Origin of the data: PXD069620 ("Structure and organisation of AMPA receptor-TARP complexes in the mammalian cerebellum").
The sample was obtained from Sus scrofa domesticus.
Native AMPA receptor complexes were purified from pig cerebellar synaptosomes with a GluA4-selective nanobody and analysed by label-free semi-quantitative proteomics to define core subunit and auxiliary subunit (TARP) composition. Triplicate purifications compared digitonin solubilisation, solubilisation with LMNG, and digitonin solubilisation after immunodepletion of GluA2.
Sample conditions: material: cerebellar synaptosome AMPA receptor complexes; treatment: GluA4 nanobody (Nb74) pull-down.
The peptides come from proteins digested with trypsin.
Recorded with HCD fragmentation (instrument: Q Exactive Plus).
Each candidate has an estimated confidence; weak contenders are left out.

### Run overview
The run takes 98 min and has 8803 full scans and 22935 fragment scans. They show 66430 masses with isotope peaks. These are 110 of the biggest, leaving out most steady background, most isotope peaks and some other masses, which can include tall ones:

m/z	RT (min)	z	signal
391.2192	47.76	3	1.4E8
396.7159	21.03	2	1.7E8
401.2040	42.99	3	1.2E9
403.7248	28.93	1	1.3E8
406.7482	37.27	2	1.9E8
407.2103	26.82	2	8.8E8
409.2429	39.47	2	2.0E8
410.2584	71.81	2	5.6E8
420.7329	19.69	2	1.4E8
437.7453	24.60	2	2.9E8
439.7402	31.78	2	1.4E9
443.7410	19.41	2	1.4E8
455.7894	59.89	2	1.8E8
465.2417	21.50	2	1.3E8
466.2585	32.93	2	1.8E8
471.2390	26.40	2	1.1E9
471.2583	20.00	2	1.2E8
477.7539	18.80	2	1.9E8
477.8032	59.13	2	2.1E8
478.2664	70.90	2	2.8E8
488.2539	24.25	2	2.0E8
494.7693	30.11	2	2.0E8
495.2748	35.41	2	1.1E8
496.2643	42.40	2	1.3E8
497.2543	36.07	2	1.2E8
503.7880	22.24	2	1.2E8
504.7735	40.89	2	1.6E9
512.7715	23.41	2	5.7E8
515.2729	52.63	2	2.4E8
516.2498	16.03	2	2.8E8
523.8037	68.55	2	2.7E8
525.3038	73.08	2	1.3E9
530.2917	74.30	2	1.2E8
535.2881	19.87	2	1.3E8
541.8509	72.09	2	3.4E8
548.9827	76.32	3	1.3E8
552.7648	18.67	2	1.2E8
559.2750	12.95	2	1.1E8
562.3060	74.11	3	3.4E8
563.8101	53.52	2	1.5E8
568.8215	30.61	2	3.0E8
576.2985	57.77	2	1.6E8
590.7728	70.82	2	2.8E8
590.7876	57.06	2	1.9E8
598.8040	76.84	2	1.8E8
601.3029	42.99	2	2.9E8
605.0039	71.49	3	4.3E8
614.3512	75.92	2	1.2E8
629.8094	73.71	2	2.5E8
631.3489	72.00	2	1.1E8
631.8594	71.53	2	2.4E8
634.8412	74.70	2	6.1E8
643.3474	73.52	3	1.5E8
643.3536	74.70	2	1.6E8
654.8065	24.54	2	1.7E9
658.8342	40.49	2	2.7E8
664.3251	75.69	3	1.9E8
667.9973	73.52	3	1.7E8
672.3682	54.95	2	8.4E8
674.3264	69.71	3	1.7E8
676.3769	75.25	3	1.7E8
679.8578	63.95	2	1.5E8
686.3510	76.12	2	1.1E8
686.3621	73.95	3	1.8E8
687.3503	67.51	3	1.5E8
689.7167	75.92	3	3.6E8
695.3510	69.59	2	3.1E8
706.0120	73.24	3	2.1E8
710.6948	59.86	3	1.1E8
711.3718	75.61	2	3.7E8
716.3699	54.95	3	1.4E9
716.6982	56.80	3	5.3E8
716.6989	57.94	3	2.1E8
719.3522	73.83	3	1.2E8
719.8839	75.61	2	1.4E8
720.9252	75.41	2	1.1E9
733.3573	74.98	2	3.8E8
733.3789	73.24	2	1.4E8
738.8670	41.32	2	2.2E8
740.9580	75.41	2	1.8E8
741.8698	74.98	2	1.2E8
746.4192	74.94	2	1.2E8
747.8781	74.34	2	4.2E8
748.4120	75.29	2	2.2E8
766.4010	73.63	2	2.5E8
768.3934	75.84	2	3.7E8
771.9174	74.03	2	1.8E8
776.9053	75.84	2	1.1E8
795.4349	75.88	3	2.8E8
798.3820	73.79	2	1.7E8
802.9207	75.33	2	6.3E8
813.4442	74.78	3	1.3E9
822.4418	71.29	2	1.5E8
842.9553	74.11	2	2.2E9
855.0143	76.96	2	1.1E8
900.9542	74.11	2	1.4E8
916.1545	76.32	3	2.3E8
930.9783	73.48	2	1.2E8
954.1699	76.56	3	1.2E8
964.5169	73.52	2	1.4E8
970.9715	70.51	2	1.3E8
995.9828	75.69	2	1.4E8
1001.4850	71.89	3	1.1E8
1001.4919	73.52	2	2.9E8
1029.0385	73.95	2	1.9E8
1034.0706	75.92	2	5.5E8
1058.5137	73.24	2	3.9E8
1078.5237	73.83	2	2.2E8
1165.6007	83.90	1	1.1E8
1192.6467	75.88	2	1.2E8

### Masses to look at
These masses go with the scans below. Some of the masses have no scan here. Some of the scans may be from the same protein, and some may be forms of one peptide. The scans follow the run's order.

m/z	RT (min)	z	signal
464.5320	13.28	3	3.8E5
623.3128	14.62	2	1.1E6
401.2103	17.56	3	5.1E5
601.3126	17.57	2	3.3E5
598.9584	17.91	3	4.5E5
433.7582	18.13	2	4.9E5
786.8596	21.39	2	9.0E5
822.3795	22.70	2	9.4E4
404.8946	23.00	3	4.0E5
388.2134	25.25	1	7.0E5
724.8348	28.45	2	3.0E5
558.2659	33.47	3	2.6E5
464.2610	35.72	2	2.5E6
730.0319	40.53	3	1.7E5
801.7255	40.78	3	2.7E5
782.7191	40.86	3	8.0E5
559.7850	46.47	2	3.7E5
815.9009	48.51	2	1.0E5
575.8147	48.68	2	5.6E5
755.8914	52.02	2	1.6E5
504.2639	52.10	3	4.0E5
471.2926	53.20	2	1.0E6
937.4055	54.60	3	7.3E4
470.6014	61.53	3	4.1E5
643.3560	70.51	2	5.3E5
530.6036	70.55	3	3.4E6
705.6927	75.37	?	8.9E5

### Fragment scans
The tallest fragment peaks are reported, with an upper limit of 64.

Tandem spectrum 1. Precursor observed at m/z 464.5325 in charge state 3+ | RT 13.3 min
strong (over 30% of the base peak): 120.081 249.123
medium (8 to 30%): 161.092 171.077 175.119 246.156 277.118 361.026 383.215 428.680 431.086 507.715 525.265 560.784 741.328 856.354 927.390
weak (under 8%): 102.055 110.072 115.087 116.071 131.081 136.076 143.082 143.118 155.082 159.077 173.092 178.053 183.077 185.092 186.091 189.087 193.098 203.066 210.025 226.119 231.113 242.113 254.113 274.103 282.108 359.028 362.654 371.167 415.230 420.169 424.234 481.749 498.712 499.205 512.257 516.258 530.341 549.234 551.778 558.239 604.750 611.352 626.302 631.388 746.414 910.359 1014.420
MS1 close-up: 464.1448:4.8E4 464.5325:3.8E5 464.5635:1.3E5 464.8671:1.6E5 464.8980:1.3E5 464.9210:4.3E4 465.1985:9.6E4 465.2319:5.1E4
Putative peptide: FETSADDNEHAR - 99%
Source protein: Amyloid beta precursor like protein 2 (A0A8D0UNL3)
Peaks accounted for: imm(E) = 102.055, imm(H) = 110.072, imm(F) = 120.081, SA-CO internal = 131.081, SA internal = 159.077, TS-CO internal = 161.092, TS-H2O internal = 171.077, y1 = 175.119, TS internal = 189.087, y2 = 246.156, a2 = 249.123, SAD internal = 274.103, b2 = 277.118, y6-NH3(2+) = 362.654, y6(2+) = 371.167, y3 = 383.215, y7-NH3(2+) = 420.169, y7(2+) = 428.680, y9-H2O(2+) = 498.712, y9-NH3(2+) = 499.205, y9(2+) = 507.715, y4 = 512.257, y10-H2O(2+) = 549.234, y10(2+) = 558.239, y5 = 626.302, y6 = 741.328, y7 = 856.354, y8-NH3 = 910.359, y8 = 927.390, y9 = 1014.420

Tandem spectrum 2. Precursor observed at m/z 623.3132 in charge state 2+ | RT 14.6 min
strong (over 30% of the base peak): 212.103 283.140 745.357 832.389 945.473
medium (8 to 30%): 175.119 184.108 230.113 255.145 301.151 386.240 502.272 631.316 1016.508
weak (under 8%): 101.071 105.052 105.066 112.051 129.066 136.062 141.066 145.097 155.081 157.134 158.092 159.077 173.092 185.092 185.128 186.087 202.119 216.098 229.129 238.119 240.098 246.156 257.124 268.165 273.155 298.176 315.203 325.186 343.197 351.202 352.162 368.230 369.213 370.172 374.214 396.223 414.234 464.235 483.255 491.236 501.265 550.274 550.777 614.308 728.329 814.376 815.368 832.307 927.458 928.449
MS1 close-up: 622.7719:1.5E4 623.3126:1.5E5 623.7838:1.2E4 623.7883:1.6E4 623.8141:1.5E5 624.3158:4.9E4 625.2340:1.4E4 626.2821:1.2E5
Putative peptide: AGTALSNEQQAR - 99%
Source protein: Nucleoprotein TPR (TPR, A0A4X1TT55)
Peaks accounted for: a2 = 101.071, b2 = 129.066, GT-H2O internal = 141.066, TA-CO internal = 145.097, TA-H2O internal = 155.081, AL-CO internal = 157.134, y1-NH3 = 158.092, GT internal = 159.077, TA internal = 173.092, y1 = 175.119, AL internal = 185.128, a3 = 202.119, b3-H2O = 212.103, y2-NH3 = 229.129, b3 = 230.113, y2 = 246.156, QQ internal = 257.124, a4 = 273.155, b4-H2O = 283.140, b4 = 301.151, GTAL internal = 343.197, y3 = 374.214, a5 = 386.240, b5-H2O = 396.223, b5 = 414.234, y8-H2O(2+) = 464.235, b6-H2O = 483.255, b6 = 501.265, y4 = 502.272, y10-H2O(2+) = 550.274, y10-H2O(2+)+i = 550.777, prec-H2O(2+) = 614.308, y5 = 631.316, y6-NH3 = 728.329, y6 = 745.357, y7-H2O = 814.376, y7-NH3 = 815.368, y7 = 832.389, y8-H2O = 927.458, y8-NH3 = 928.449, y8 = 945.473, y9 = 1016.508

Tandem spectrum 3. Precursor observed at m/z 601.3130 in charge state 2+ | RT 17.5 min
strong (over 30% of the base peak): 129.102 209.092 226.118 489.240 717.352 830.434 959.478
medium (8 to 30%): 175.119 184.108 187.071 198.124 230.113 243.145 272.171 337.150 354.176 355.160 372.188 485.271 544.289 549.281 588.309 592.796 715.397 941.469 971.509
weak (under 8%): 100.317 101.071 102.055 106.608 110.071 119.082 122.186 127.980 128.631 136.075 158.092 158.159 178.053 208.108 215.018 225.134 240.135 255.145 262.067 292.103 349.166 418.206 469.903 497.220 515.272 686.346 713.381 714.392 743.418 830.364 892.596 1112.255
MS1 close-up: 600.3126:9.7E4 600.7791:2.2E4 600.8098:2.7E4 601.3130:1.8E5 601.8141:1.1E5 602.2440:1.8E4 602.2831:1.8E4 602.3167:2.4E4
Putative peptide: NKELEVAQDR - 99%
Source protein: Nucleoprotein TPR (TPR, A0A4X1TT55)
Peaks accounted for: imm(Q) = 101.071, imm(E) = 102.055, y1-NH3 = 158.092, y1 = 175.119, b2-H2O = 225.134, b2-NH3 = 226.118, b2 = 243.145, b3-H2O = 354.176, b3-NH3 = 355.160, b3 = 372.188, y3 = 418.206, b4 = 485.271, y4 = 489.240, y9(2+) = 544.289, y5 = 588.309, prec-NH3(2+) = 592.796, b6 = 713.381, y6 = 717.352, y7 = 830.434, y8-H2O = 941.469, y8 = 959.478

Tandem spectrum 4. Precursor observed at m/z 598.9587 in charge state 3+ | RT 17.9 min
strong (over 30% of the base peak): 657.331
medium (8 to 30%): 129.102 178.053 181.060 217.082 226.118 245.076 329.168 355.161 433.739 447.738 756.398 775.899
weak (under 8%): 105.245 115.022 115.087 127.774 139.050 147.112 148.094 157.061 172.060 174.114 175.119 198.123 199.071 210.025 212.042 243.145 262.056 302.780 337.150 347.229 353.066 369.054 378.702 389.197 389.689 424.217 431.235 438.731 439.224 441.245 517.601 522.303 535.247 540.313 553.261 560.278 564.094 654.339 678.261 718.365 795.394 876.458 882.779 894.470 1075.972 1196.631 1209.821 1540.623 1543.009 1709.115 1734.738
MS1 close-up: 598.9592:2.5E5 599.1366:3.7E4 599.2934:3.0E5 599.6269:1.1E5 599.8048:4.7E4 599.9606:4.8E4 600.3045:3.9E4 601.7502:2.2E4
Putative peptide: DEPQEPTNKVPEQQR - 99%
Source protein: Nucleoprotein TPR (TPR, A0A4X1TT55)
Peaks accounted for: y1 = 175.119, PQ-CO internal = 198.123, a2 = 217.082, PQ internal = 226.118, NK internal = 243.145, b2 = 245.076, y5(2+) = 329.168, EPQ-H2O internal = 337.150, EPQ internal = 355.161, y6(2+) = 378.702, y3 = 431.235, PTNK internal = 441.245, y13(3+) = 517.601, PTNKV internal = 540.313, PQEPT internal = 553.261, y4 = 560.278, y11-H2O(2+) = 654.339, y5 = 657.331, y12-H2O(2+) = 718.365, y6 = 756.398, y13(2+) = 775.899, y10 = 1196.631

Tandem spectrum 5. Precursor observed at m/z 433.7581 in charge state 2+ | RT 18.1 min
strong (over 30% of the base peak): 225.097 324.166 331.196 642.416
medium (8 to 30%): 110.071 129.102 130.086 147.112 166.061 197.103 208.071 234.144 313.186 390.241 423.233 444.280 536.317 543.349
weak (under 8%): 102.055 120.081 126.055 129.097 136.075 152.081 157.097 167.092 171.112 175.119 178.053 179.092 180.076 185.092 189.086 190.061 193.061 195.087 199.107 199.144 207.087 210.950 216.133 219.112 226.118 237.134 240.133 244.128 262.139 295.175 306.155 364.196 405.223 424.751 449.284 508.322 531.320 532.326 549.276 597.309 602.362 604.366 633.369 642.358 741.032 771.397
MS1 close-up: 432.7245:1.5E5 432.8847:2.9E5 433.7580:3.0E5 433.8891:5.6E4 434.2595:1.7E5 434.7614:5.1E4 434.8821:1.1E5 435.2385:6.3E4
Putative peptide: SHVVIPSK - 99%
Source protein: Amyloid beta precursor like protein 2 (A0A8D0UNL3)
Peaks accounted for: imm(H) = 110.071, y1-H2O = 129.102, y1-NH3 = 130.086, y1 = 147.112, PS-CO internal = 157.097, PS internal = 185.092, a2 = 197.103, VV internal = 199.144, b2-H2O = 207.087, y2-H2O = 216.133, b2 = 225.097, y2 = 234.144, HV internal = 237.134, b3-H2O = 306.155, y3-H2O = 313.186, b3 = 324.166, y3 = 331.196, y7(2+) = 390.241, b4-H2O = 405.223, b4 = 423.233, prec-H2O(2+) = 424.751, y4 = 444.280, HVVI internal = 449.284, a5 = 508.322, b5 = 536.317, y5 = 543.349, b6 = 633.369, y6 = 642.416

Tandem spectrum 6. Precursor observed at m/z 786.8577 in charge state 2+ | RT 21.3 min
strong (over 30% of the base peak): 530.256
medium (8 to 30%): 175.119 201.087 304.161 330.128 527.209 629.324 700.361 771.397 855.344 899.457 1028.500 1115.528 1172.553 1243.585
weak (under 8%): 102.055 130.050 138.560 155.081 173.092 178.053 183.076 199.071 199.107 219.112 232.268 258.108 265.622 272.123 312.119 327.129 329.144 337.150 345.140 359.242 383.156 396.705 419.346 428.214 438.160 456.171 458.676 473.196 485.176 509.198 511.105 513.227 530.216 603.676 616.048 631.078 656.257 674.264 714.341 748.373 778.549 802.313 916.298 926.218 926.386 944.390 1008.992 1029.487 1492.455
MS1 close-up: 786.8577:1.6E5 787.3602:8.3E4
Putative peptide: EAEAGSEQAAVPEER - 99%
Source protein: Thioredoxin-related transmembrane protein 4 (A0A480Y427)
Peaks accounted for: a1 = 102.055, a2 = 173.092, y1 = 175.119, b2-H2O = 183.076, b2 = 201.087, EQ internal = 258.108, AEA internal = 272.123, y2 = 304.161, b3-H2O = 312.119, SEQ-H2O internal = 327.129, EQA internal = 329.144, b3 = 330.128, SEQ internal = 345.140, b4-H2O = 383.156, y4-NH3 = 513.227, b6-H2O = 527.209, y4 = 530.256, y5 = 629.324, b7-H2O = 656.257, b7 = 674.264, y6 = 700.361, y7 = 771.397, b8 = 802.313, b9-H2O = 855.344, y8 = 899.457, b10-H2O = 926.386, b10 = 944.390, y9 = 1028.500, y10 = 1115.528, y11 = 1172.553, y12 = 1243.585

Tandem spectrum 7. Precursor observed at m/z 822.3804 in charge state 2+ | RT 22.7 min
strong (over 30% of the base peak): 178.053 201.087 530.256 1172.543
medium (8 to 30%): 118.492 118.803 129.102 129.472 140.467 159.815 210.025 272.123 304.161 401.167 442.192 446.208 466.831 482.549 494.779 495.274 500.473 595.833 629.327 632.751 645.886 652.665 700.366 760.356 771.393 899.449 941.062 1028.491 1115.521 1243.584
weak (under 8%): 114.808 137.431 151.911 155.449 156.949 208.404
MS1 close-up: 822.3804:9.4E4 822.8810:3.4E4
Against scan 6, this peptide measures about 71.05 Da heavier. The peaks in common include scan 6's y5, y6, y7, y8, y9, y10, y11 and y12. Moved by the same mass: that scan's b3 to 401.167 (b4 here).
Putative peptide: AEAEAGSEQAAVPEER - 99%
Source protein: Thioredoxin-related transmembrane protein 4 (A0A480Y427)
Peaks accounted for: b2 = 201.087, b3 = 272.123, y2 = 304.161, b4 = 401.167, y4 = 530.256, y5 = 629.327, y6 = 700.366, y7 = 771.393, y8 = 899.449, y9 = 1028.491, y10 = 1115.521, y11 = 1172.543, y12 = 1243.584

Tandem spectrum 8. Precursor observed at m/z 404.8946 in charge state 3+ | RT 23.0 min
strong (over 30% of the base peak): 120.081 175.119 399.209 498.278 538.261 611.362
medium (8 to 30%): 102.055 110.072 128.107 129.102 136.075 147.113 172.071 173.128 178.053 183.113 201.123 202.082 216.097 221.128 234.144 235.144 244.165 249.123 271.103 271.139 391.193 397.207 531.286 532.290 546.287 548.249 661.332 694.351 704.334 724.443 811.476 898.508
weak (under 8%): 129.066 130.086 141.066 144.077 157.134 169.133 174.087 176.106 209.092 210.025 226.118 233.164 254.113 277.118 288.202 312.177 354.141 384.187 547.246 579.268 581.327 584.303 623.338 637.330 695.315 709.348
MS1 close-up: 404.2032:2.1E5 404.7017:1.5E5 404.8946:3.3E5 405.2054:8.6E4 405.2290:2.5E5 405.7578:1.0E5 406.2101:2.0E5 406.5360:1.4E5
Putative peptide: VTNSSIIVSHR - 99%
Source protein: F-box protein 6 (FBXO6, A0A8D1R6M5)
Peaks accounted for: imm(H) = 110.072, a2 = 173.128, y1 = 175.119, b2-H2O = 183.113, b2 = 201.123, y2 = 312.177, b4-H2O = 384.187, y3 = 399.209, y4 = 498.278, b6-H2O = 584.303, y5 = 611.362, y6 = 724.443, y7 = 811.476, y8 = 898.508

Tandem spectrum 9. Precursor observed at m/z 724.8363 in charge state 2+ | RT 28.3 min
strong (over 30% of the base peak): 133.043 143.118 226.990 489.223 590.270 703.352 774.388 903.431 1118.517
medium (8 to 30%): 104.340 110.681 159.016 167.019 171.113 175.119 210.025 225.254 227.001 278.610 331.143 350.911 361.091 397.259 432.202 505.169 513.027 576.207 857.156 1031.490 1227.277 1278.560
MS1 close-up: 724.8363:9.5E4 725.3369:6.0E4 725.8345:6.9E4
Putative peptide: AVC(cam)SQEALTGPC(cam)R - 99%
Source protein: Amyloid beta precursor like protein 2 (A0A8D0UNL3)
Peaks accounted for: imm(C(cam)) = 133.043, a2 = 143.118, b2 = 171.113, y1 = 175.119, b3 = 331.143, y3 = 432.202, y4 = 489.223, C(cam)SQE internal = 505.169, y5 = 590.270, y6 = 703.352, y7 = 774.388, y8 = 903.431, y9 = 1031.490, y10 = 1118.517, y11 = 1278.560

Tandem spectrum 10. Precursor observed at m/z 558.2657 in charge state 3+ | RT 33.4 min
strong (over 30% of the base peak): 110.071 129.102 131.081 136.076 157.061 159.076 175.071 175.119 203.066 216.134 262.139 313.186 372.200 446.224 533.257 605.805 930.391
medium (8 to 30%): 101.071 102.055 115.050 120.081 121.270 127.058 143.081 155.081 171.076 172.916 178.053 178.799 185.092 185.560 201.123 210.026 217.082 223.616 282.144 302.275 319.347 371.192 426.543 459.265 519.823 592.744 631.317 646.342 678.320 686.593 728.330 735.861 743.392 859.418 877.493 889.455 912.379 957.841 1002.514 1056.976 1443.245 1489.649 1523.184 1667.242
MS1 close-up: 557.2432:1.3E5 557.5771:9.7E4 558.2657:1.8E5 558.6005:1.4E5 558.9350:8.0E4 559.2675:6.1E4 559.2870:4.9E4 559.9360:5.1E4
Putative peptide: SDPYHATTGPLSPSKD - 99%
Source protein: Gap junction alpha-1 protein (GJA1, Q29101)
Peaks accounted for: imm(H) = 110.071, imm(Y) = 136.076, a2 = 175.071, b2 = 203.066, y4(2+) = 223.616, y2 = 262.139, PSK internal = 313.186, y7(2+) = 372.200, y4 = 446.224, y5 = 533.257, y12(2+) = 605.805, y6 = 646.342, y14(2+) = 735.861, y7 = 743.392, b9-H2O = 912.379, b9 = 930.391, y10 = 1002.514

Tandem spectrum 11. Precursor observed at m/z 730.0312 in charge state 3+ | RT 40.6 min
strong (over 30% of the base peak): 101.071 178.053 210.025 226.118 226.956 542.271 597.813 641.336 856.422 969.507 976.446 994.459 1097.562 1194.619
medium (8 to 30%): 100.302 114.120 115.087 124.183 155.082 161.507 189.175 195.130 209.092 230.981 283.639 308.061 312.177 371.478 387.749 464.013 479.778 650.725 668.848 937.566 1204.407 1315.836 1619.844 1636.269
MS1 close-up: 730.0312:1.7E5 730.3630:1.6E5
Putative peptide: QPGPQSQEAAPQLSQVTEHR - 90%
Source protein: a variant or close relative of Seipin (BSCL2, A0A8D0PY51)
Peaks accounted for: a1 = 101.071, PG internal = 155.082, b2-NH3 = 209.092, b2 = 226.118, y2 = 312.177, y4 = 542.271, y10(2+) = 597.813, y5 = 641.336, y12(2+) = 668.848, y7 = 856.422, y8 = 969.507, b10-H2O = 976.446, b10 = 994.459, y9 = 1097.562, y10 = 1194.619

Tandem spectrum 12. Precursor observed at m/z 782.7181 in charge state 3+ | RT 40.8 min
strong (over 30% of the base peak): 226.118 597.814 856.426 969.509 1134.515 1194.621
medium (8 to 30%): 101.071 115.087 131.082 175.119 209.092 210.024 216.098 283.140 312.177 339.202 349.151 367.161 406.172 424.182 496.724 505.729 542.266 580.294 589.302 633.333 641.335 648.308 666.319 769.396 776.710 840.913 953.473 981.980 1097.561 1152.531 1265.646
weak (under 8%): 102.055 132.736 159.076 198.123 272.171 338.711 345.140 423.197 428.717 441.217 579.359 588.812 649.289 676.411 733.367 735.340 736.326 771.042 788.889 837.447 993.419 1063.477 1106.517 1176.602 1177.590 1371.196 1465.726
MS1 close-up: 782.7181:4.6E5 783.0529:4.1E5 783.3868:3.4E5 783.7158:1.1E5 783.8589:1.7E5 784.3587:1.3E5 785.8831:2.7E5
Putative peptide: QPGTGPQSQEAAPQLSQVTEHR - 99%
Source protein: a variant or close relative of Seipin (BSCL2, A0A8D0PY51)
Peaks accounted for: a1 = 101.071, imm(E) = 102.055, GT-CO internal = 131.082, GT internal = 159.076, y1 = 175.119, a2 = 198.123, b2-NH3 = 209.092, QS internal = 216.098, b2 = 226.118, b3 = 283.140, y2 = 312.177, PQL internal = 339.202, SQE internal = 345.140, b4-NH3 = 367.161, b5-H2O = 423.197, b5-NH3 = 424.182, y7(2+) = 428.717, y4 = 542.266, y10-H2O(2+) = 588.812, y10-NH3(2+) = 589.302, y10(2+) = 597.814, y11(2+) = 633.333, y5 = 641.335, b7-H2O = 648.308, b7-NH3 = 649.289, b7 = 666.319, y13(2+) = 733.367, b8-H2O = 735.340, b8-NH3 = 736.326, y6 = 769.396, prec-H2O(3+) = 776.710, y14-NH3(2+) = 788.889, y15(2+) = 840.913, y7 = 856.426, y17(2+) = 953.473, y8 = 969.509, y18(2+) = 981.980, b10-NH3 = 993.419, b11-H2O = 1063.477, y9 = 1097.561, b12-H2O = 1134.515, b12 = 1152.531, y10-H2O = 1176.602, y10-NH3 = 1177.590, y10 = 1194.621, y11 = 1265.646, y13 = 1465.726

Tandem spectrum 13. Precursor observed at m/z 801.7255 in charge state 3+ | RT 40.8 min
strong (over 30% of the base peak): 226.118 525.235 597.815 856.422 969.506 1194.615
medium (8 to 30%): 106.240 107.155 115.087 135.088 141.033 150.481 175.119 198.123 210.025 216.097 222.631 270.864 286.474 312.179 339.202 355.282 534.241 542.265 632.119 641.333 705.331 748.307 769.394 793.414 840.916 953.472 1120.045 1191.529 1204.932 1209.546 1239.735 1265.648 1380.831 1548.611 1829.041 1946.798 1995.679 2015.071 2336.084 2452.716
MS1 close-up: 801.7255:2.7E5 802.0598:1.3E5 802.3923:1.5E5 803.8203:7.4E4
Putative peptide: QPGGTGPQSQEAAPQLSQVTEHR - 99%
Source protein: Seipin (BSCL2, A0A8D0PY51)
Peaks accounted for: y1 = 175.119, a2 = 198.123, QS internal = 216.097, b2 = 226.118, y2 = 312.179, PQL internal = 339.202, y4-NH3 = 525.235, y4 = 542.265, y10(2+) = 597.815, y5 = 641.333, b8-H2O = 705.331, y6 = 769.394, y15(2+) = 840.916, y7 = 856.422, y17(2+) = 953.472, y8 = 969.506, b13-H2O = 1191.529, y10 = 1194.615, b13 = 1209.546, y11 = 1265.648

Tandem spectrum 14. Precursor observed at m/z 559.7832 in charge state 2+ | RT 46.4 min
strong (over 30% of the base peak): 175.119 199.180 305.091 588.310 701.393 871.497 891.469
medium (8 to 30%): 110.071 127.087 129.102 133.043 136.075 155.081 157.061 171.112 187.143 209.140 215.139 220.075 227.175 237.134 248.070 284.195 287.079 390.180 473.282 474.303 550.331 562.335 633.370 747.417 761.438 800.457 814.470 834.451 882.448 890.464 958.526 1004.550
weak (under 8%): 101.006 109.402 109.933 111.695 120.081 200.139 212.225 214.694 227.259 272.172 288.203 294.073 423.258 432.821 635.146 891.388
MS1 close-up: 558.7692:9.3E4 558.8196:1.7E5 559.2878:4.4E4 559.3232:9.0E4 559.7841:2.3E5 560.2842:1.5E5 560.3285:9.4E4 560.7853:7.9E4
Putative peptide: C(cam)SGLIDNAIR - 99%
Source protein: NADH dehydrogenase [ubiquinone] 1 subunit C2 (NDUFC2, A0A4X1UCN9)
Peaks accounted for: a1 = 133.043, GL internal = 171.112, y1 = 175.119, LI-CO internal = 199.180, a2 = 220.075, LI internal = 227.175, b2 = 248.070, GLI internal = 284.195, b3-H2O = 287.079, y2 = 288.203, b3 = 305.091, y4 = 473.282, y5 = 588.310, y6 = 701.393, y7 = 814.470, y8 = 871.497, y9 = 958.526

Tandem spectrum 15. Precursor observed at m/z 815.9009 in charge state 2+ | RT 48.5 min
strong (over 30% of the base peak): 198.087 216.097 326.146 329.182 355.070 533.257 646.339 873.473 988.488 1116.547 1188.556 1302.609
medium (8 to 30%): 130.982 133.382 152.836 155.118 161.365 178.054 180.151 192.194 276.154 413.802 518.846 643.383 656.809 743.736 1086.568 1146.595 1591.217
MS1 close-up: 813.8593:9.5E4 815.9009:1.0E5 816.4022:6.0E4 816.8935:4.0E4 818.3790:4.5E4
Putative peptide: GSALGEQDGGLIGAEEK - 99%
Source protein: Amyloid beta precursor like protein 2 (A0A8D0UNL3)
Peaks accounted for: b3-H2O = 198.087, b3 = 216.097, y2 = 276.154, b4 = 329.182, y5 = 533.257, y6 = 646.339, y9 = 873.473, y10 = 988.488, y11 = 1116.547, y13 = 1302.609

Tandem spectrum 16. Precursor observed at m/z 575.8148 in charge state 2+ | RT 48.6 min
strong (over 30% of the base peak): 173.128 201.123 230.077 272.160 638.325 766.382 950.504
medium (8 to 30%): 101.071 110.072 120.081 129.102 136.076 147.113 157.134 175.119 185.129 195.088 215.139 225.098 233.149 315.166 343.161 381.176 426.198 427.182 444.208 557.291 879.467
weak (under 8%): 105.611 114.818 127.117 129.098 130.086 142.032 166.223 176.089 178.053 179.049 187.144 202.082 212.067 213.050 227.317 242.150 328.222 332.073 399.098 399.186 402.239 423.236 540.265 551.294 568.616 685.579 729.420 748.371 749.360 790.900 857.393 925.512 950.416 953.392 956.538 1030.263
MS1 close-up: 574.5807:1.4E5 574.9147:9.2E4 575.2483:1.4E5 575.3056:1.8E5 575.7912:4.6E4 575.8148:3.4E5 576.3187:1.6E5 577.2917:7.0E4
Putative peptide: SIAIQSQFTR - 99%
Source protein: Nucleoprotein TPR (TPR, A0A4X1TT55)
Peaks accounted for: imm(Q) = 101.071, imm(F) = 120.081, IA-CO internal = 157.134, a2 = 173.128, y1 = 175.119, IA internal = 185.129, b2 = 201.123, IQ internal = 242.150, b3 = 272.160, y3 = 423.236, y4 = 551.294, y5 = 638.325, y6-H2O = 748.371, y6-NH3 = 749.360, y6 = 766.382, y7 = 879.467, y8 = 950.504

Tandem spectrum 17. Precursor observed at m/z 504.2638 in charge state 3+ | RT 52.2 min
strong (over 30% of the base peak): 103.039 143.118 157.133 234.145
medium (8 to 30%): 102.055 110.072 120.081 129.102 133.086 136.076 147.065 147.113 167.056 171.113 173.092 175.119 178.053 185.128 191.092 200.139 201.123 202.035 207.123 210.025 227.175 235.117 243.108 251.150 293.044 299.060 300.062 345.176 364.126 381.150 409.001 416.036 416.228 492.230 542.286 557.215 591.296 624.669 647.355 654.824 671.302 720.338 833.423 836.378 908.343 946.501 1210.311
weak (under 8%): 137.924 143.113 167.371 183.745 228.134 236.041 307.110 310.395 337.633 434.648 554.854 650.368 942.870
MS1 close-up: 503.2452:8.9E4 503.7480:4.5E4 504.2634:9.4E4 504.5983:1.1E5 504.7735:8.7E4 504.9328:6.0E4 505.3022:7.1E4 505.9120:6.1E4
Putative peptide: AIQDHLLEVEESK - 99%
Source protein: Nucleoprotein TPR (TPR, A0A4X1TT55)
Peaks accounted for: imm(E) = 102.055, imm(H) = 110.072, y1-H2O = 129.102, y1 = 147.113, a2 = 157.133, y3-H2O(2+) = 173.092, b2 = 185.128, y2 = 234.145, y3-H2O = 345.176, QDH internal = 381.150, y4 = 492.230, y9(2+) = 542.286, y5 = 591.296, y11-H2O(2+) = 654.824, y6 = 720.338, y7 = 833.423, y8 = 946.501

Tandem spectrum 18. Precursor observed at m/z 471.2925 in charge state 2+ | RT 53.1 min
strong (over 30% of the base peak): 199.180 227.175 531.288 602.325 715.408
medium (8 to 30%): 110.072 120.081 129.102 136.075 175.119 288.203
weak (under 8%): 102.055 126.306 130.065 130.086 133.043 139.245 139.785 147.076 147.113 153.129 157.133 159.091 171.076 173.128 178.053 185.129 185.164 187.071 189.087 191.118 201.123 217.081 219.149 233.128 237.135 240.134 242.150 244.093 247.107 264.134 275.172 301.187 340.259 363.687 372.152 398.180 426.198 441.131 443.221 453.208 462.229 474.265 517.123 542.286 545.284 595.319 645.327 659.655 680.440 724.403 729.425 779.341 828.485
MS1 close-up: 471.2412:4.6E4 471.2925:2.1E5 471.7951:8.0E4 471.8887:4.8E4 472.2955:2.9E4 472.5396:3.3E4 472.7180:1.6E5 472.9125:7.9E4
Putative peptide: LLIQADLR - 98%
Source protein: E2 ubiquitin-conjugating enzyme (LOC102160336, A0A8D1JFU6)
Peaks accounted for: y1 = 175.119, AD internal = 187.071, a2 = 199.180, b2 = 227.175, IQ internal = 242.150, y2 = 288.203, b3 = 340.259, y4 = 474.265, y5 = 602.325, y6 = 715.408, y7 = 828.485

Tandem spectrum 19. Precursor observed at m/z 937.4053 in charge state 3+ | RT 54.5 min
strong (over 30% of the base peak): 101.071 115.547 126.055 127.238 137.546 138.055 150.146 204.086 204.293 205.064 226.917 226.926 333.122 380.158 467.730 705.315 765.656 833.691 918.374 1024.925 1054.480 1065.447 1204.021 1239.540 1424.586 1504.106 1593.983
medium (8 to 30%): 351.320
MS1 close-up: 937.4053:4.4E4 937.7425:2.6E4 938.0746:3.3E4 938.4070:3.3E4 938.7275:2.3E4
Putative peptide: M(ox)GQAGSTISNSHAQPFDFPDDN(deam)QNSK - 40%; M(ox)GQAGSTISNSHAQPFDFPDDNQN(deam)SK - 20%; M(ox)GQAGSTISNSHAQPFDFPDDNQ(deam)NSK - 5%; none of these - 35%
Source protein: Gap junction alpha-1 protein (GJA1, Q29101), if the peptide is right
Fragments explained for the leading candidate: imm(Q) = 101.071, b2 = 205.064, b3 = 333.122, y8 = 918.374, y18(2+) = 1024.925, y9 = 1065.447, y22(2+) = 1204.021, y23(2+) = 1239.540, y12 = 1424.586

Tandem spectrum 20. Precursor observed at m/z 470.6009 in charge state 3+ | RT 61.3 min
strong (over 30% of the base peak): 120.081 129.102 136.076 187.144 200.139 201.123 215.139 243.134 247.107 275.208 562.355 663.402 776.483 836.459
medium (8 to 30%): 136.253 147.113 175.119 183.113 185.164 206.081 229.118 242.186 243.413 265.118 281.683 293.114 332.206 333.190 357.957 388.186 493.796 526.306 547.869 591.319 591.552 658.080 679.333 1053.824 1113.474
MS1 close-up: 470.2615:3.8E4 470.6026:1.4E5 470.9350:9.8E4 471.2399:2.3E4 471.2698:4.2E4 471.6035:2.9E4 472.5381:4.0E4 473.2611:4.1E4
Putative peptide: EYIEVITSSIKK - 99%
Source protein: Protein BRICK1 (A0A4X1UQQ5)
Peaks accounted for: y1-H2O = 129.102, imm(Y) = 136.076, y1 = 147.113, a2 = 265.118, y2 = 275.208, y5(2+) = 281.683, b2 = 293.114, y6(2+) = 332.206, b3-H2O = 388.186, y9-H2O(2+) = 493.796, y5 = 562.355, y6 = 663.402, y7 = 776.483

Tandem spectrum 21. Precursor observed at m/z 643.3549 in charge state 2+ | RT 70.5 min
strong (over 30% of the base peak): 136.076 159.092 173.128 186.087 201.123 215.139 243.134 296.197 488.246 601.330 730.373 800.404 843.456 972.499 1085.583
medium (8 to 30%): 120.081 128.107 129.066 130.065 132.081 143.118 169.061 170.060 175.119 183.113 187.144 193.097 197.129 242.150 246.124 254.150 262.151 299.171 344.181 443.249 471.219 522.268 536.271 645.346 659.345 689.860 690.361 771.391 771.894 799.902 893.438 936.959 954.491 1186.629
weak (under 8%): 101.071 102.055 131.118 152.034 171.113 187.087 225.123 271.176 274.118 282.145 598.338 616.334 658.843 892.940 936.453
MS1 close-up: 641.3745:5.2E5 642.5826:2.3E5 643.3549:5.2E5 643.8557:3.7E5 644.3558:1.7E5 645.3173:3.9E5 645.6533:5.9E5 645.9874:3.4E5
Putative peptide: VTLELELPESR - 99%
Source protein: Seipin (BSCL2, A0A8D0PY51)
Peaks accounted for: imm(E) = 102.055, a2 = 173.128, y1 = 175.119, b2-H2O = 183.113, TL-CO internal = 187.144, TL-H2O internal = 197.129, b2 = 201.123, TL internal = 215.139, LE-H2O internal = 225.123, LE internal = 243.134, y2 = 262.151, b3-H2O = 296.197, TLE internal = 344.181, b4 = 443.249, y4-NH3 = 471.219, y4 = 488.246, y5 = 601.330, y6 = 730.373, y7 = 843.456, y8-H2O = 954.491, y8 = 972.499, y9 = 1085.583, y10 = 1186.629

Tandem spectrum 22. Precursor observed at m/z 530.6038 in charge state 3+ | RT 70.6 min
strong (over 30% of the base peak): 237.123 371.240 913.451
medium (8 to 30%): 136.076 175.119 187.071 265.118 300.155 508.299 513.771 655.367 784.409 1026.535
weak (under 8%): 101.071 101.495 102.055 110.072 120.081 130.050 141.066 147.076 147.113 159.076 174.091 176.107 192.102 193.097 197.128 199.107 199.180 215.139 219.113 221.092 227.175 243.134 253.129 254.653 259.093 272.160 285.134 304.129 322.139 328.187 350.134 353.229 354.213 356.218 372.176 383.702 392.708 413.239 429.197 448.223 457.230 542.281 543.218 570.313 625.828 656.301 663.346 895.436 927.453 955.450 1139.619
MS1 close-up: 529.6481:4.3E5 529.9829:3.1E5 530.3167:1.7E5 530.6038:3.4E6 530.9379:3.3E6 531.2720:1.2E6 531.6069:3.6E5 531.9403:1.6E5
Putative peptide: TYGEILEEFHPVR - 99%
Source protein: NADH dehydrogenase [ubiquinone] 1 subunit C2 (NDUFC2, A0A4X1UCN9)
Peaks accounted for: imm(E) = 102.055, imm(H) = 110.072, imm(F) = 120.081, imm(Y) = 136.076, GE-CO internal = 159.076, y1 = 175.119, GE internal = 187.071, YG-CO internal = 193.097, PV internal = 197.128, IL-CO internal = 199.180, EI-CO internal = 215.139, YG internal = 221.092, IL internal = 227.175, a2 = 237.123, EI internal = 243.134, y4(2+) = 254.653, EE internal = 259.093, b2 = 265.118, FH internal = 285.134, GEI internal = 300.155, b3-H2O = 304.129, b3 = 322.139, y5(2+) = 328.187, YGE internal = 350.134, y3-H2O = 353.229, y3-NH3 = 354.213, EIL internal = 356.218, y3 = 371.240, LEE internal = 372.176, y6-H2O(2+) = 383.702, y6(2+) = 392.708, GEIL internal = 413.239, y7-H2O(2+) = 448.223, y7(2+) = 457.230, y4 = 508.299, y8(2+) = 513.771, EEFH internal = 543.218, y9(2+) = 570.313, y10-H2O(2+) = 625.828, y5 = 655.367, y11(2+) = 663.346, y6 = 784.409, y7-H2O = 895.436, y7 = 913.451, y8 = 1026.535, y9 = 1139.619

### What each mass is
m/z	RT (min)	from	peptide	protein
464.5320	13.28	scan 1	FETSADDNEHAR	Amyloid beta precursor like protein 2 (A0A8D0UNL3)
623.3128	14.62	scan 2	AGTALSNEQQAR	TPR
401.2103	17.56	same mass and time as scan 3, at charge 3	NKELEVAQDR	TPR
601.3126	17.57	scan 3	NKELEVAQDR	TPR
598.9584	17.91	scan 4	DEPQEPTNKVPEQQR	TPR
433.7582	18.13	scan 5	SHVVIPSK	Amyloid beta precursor like protein 2 (A0A8D0UNL3)
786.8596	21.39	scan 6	EAEAGSEQAAVPEER	Thioredoxin-related transmembrane protein 4 (A0A480Y427)
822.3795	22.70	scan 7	AEAEAGSEQAAVPEER	Thioredoxin-related transmembrane protein 4 (A0A480Y427)
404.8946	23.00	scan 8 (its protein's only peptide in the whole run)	VTNSSIIVSHR	FBXO6 (rests on one peptide)
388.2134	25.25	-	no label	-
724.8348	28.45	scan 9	AVC(cam)SQEALTGPC(cam)R	Amyloid beta precursor like protein 2 (A0A8D0UNL3)
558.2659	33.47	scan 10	SDPYHATTGPLSPSKD	GJA1
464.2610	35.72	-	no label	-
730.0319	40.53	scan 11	QPGPQSQEAAPQLSQVTEHR	a variant or close relative of BSCL2
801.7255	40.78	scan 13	QPGGTGPQSQEAAPQLSQVTEHR	BSCL2
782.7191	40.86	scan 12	QPGTGPQSQEAAPQLSQVTEHR	a variant or close relative of BSCL2
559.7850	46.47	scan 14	C(cam)SGLIDNAIR	NDUFC2
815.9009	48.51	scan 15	GSALGEQDGGLIGAEEK	Amyloid beta precursor like protein 2 (A0A8D0UNL3)
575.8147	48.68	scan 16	SIAIQSQFTR	TPR
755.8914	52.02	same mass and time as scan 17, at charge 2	AIQDHLLEVEESK	TPR
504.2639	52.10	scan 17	AIQDHLLEVEESK	TPR
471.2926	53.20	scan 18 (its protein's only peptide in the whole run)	LLIQADLR	E2 ubiquitin-conjugating enzyme (A0A8D1JFU6) (rests on one peptide)
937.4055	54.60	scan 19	M(ox)GQAGSTISNSHAQPFDFPDDN(deam)QNSK (only a guess)	GJA1, if the peptide is right
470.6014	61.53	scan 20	EYIEVITSSIKK	Protein BRICK1 (A0A4X1UQQ5)
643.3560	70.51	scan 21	VTLELELPESR	BSCL2
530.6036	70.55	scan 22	TYGEILEEFHPVR	NDUFC2
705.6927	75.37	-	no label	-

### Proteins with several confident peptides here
- Scans 1, 5, 9 and 15: 4 peptides of Amyloid beta precursor like protein 2 (A0A8D0UNL3). These scans cover residues 125-132, 315-327, 385-396 and 632-648 of its 772 residues.
- Scans 2, 3, 4, 16 and 17: 5 peptides of Nucleoprotein TPR (TPR, A0A4X1TT55). These scans cover residues 251-270, 478-490, 1209-1220 and 1784-1798 of its 2518 residues.
- Scans 6 and 7: 2 peptides of Thioredoxin-related transmembrane protein 4 (A0A480Y427). These scans cover residues 76-91 of its 413 residues.
- Scans 11, 12, 13 and 21: 4 peptides of Seipin (BSCL2, A0A8D0PY51) or of its close relatives.
- Scans 14 and 22: 2 peptides of NADH dehydrogenase [ubiquinone] 1 subunit C2 (NDUFC2, A0A4X1UCN9). These scans cover residues 42-51 and 110-122 of its 122 residues.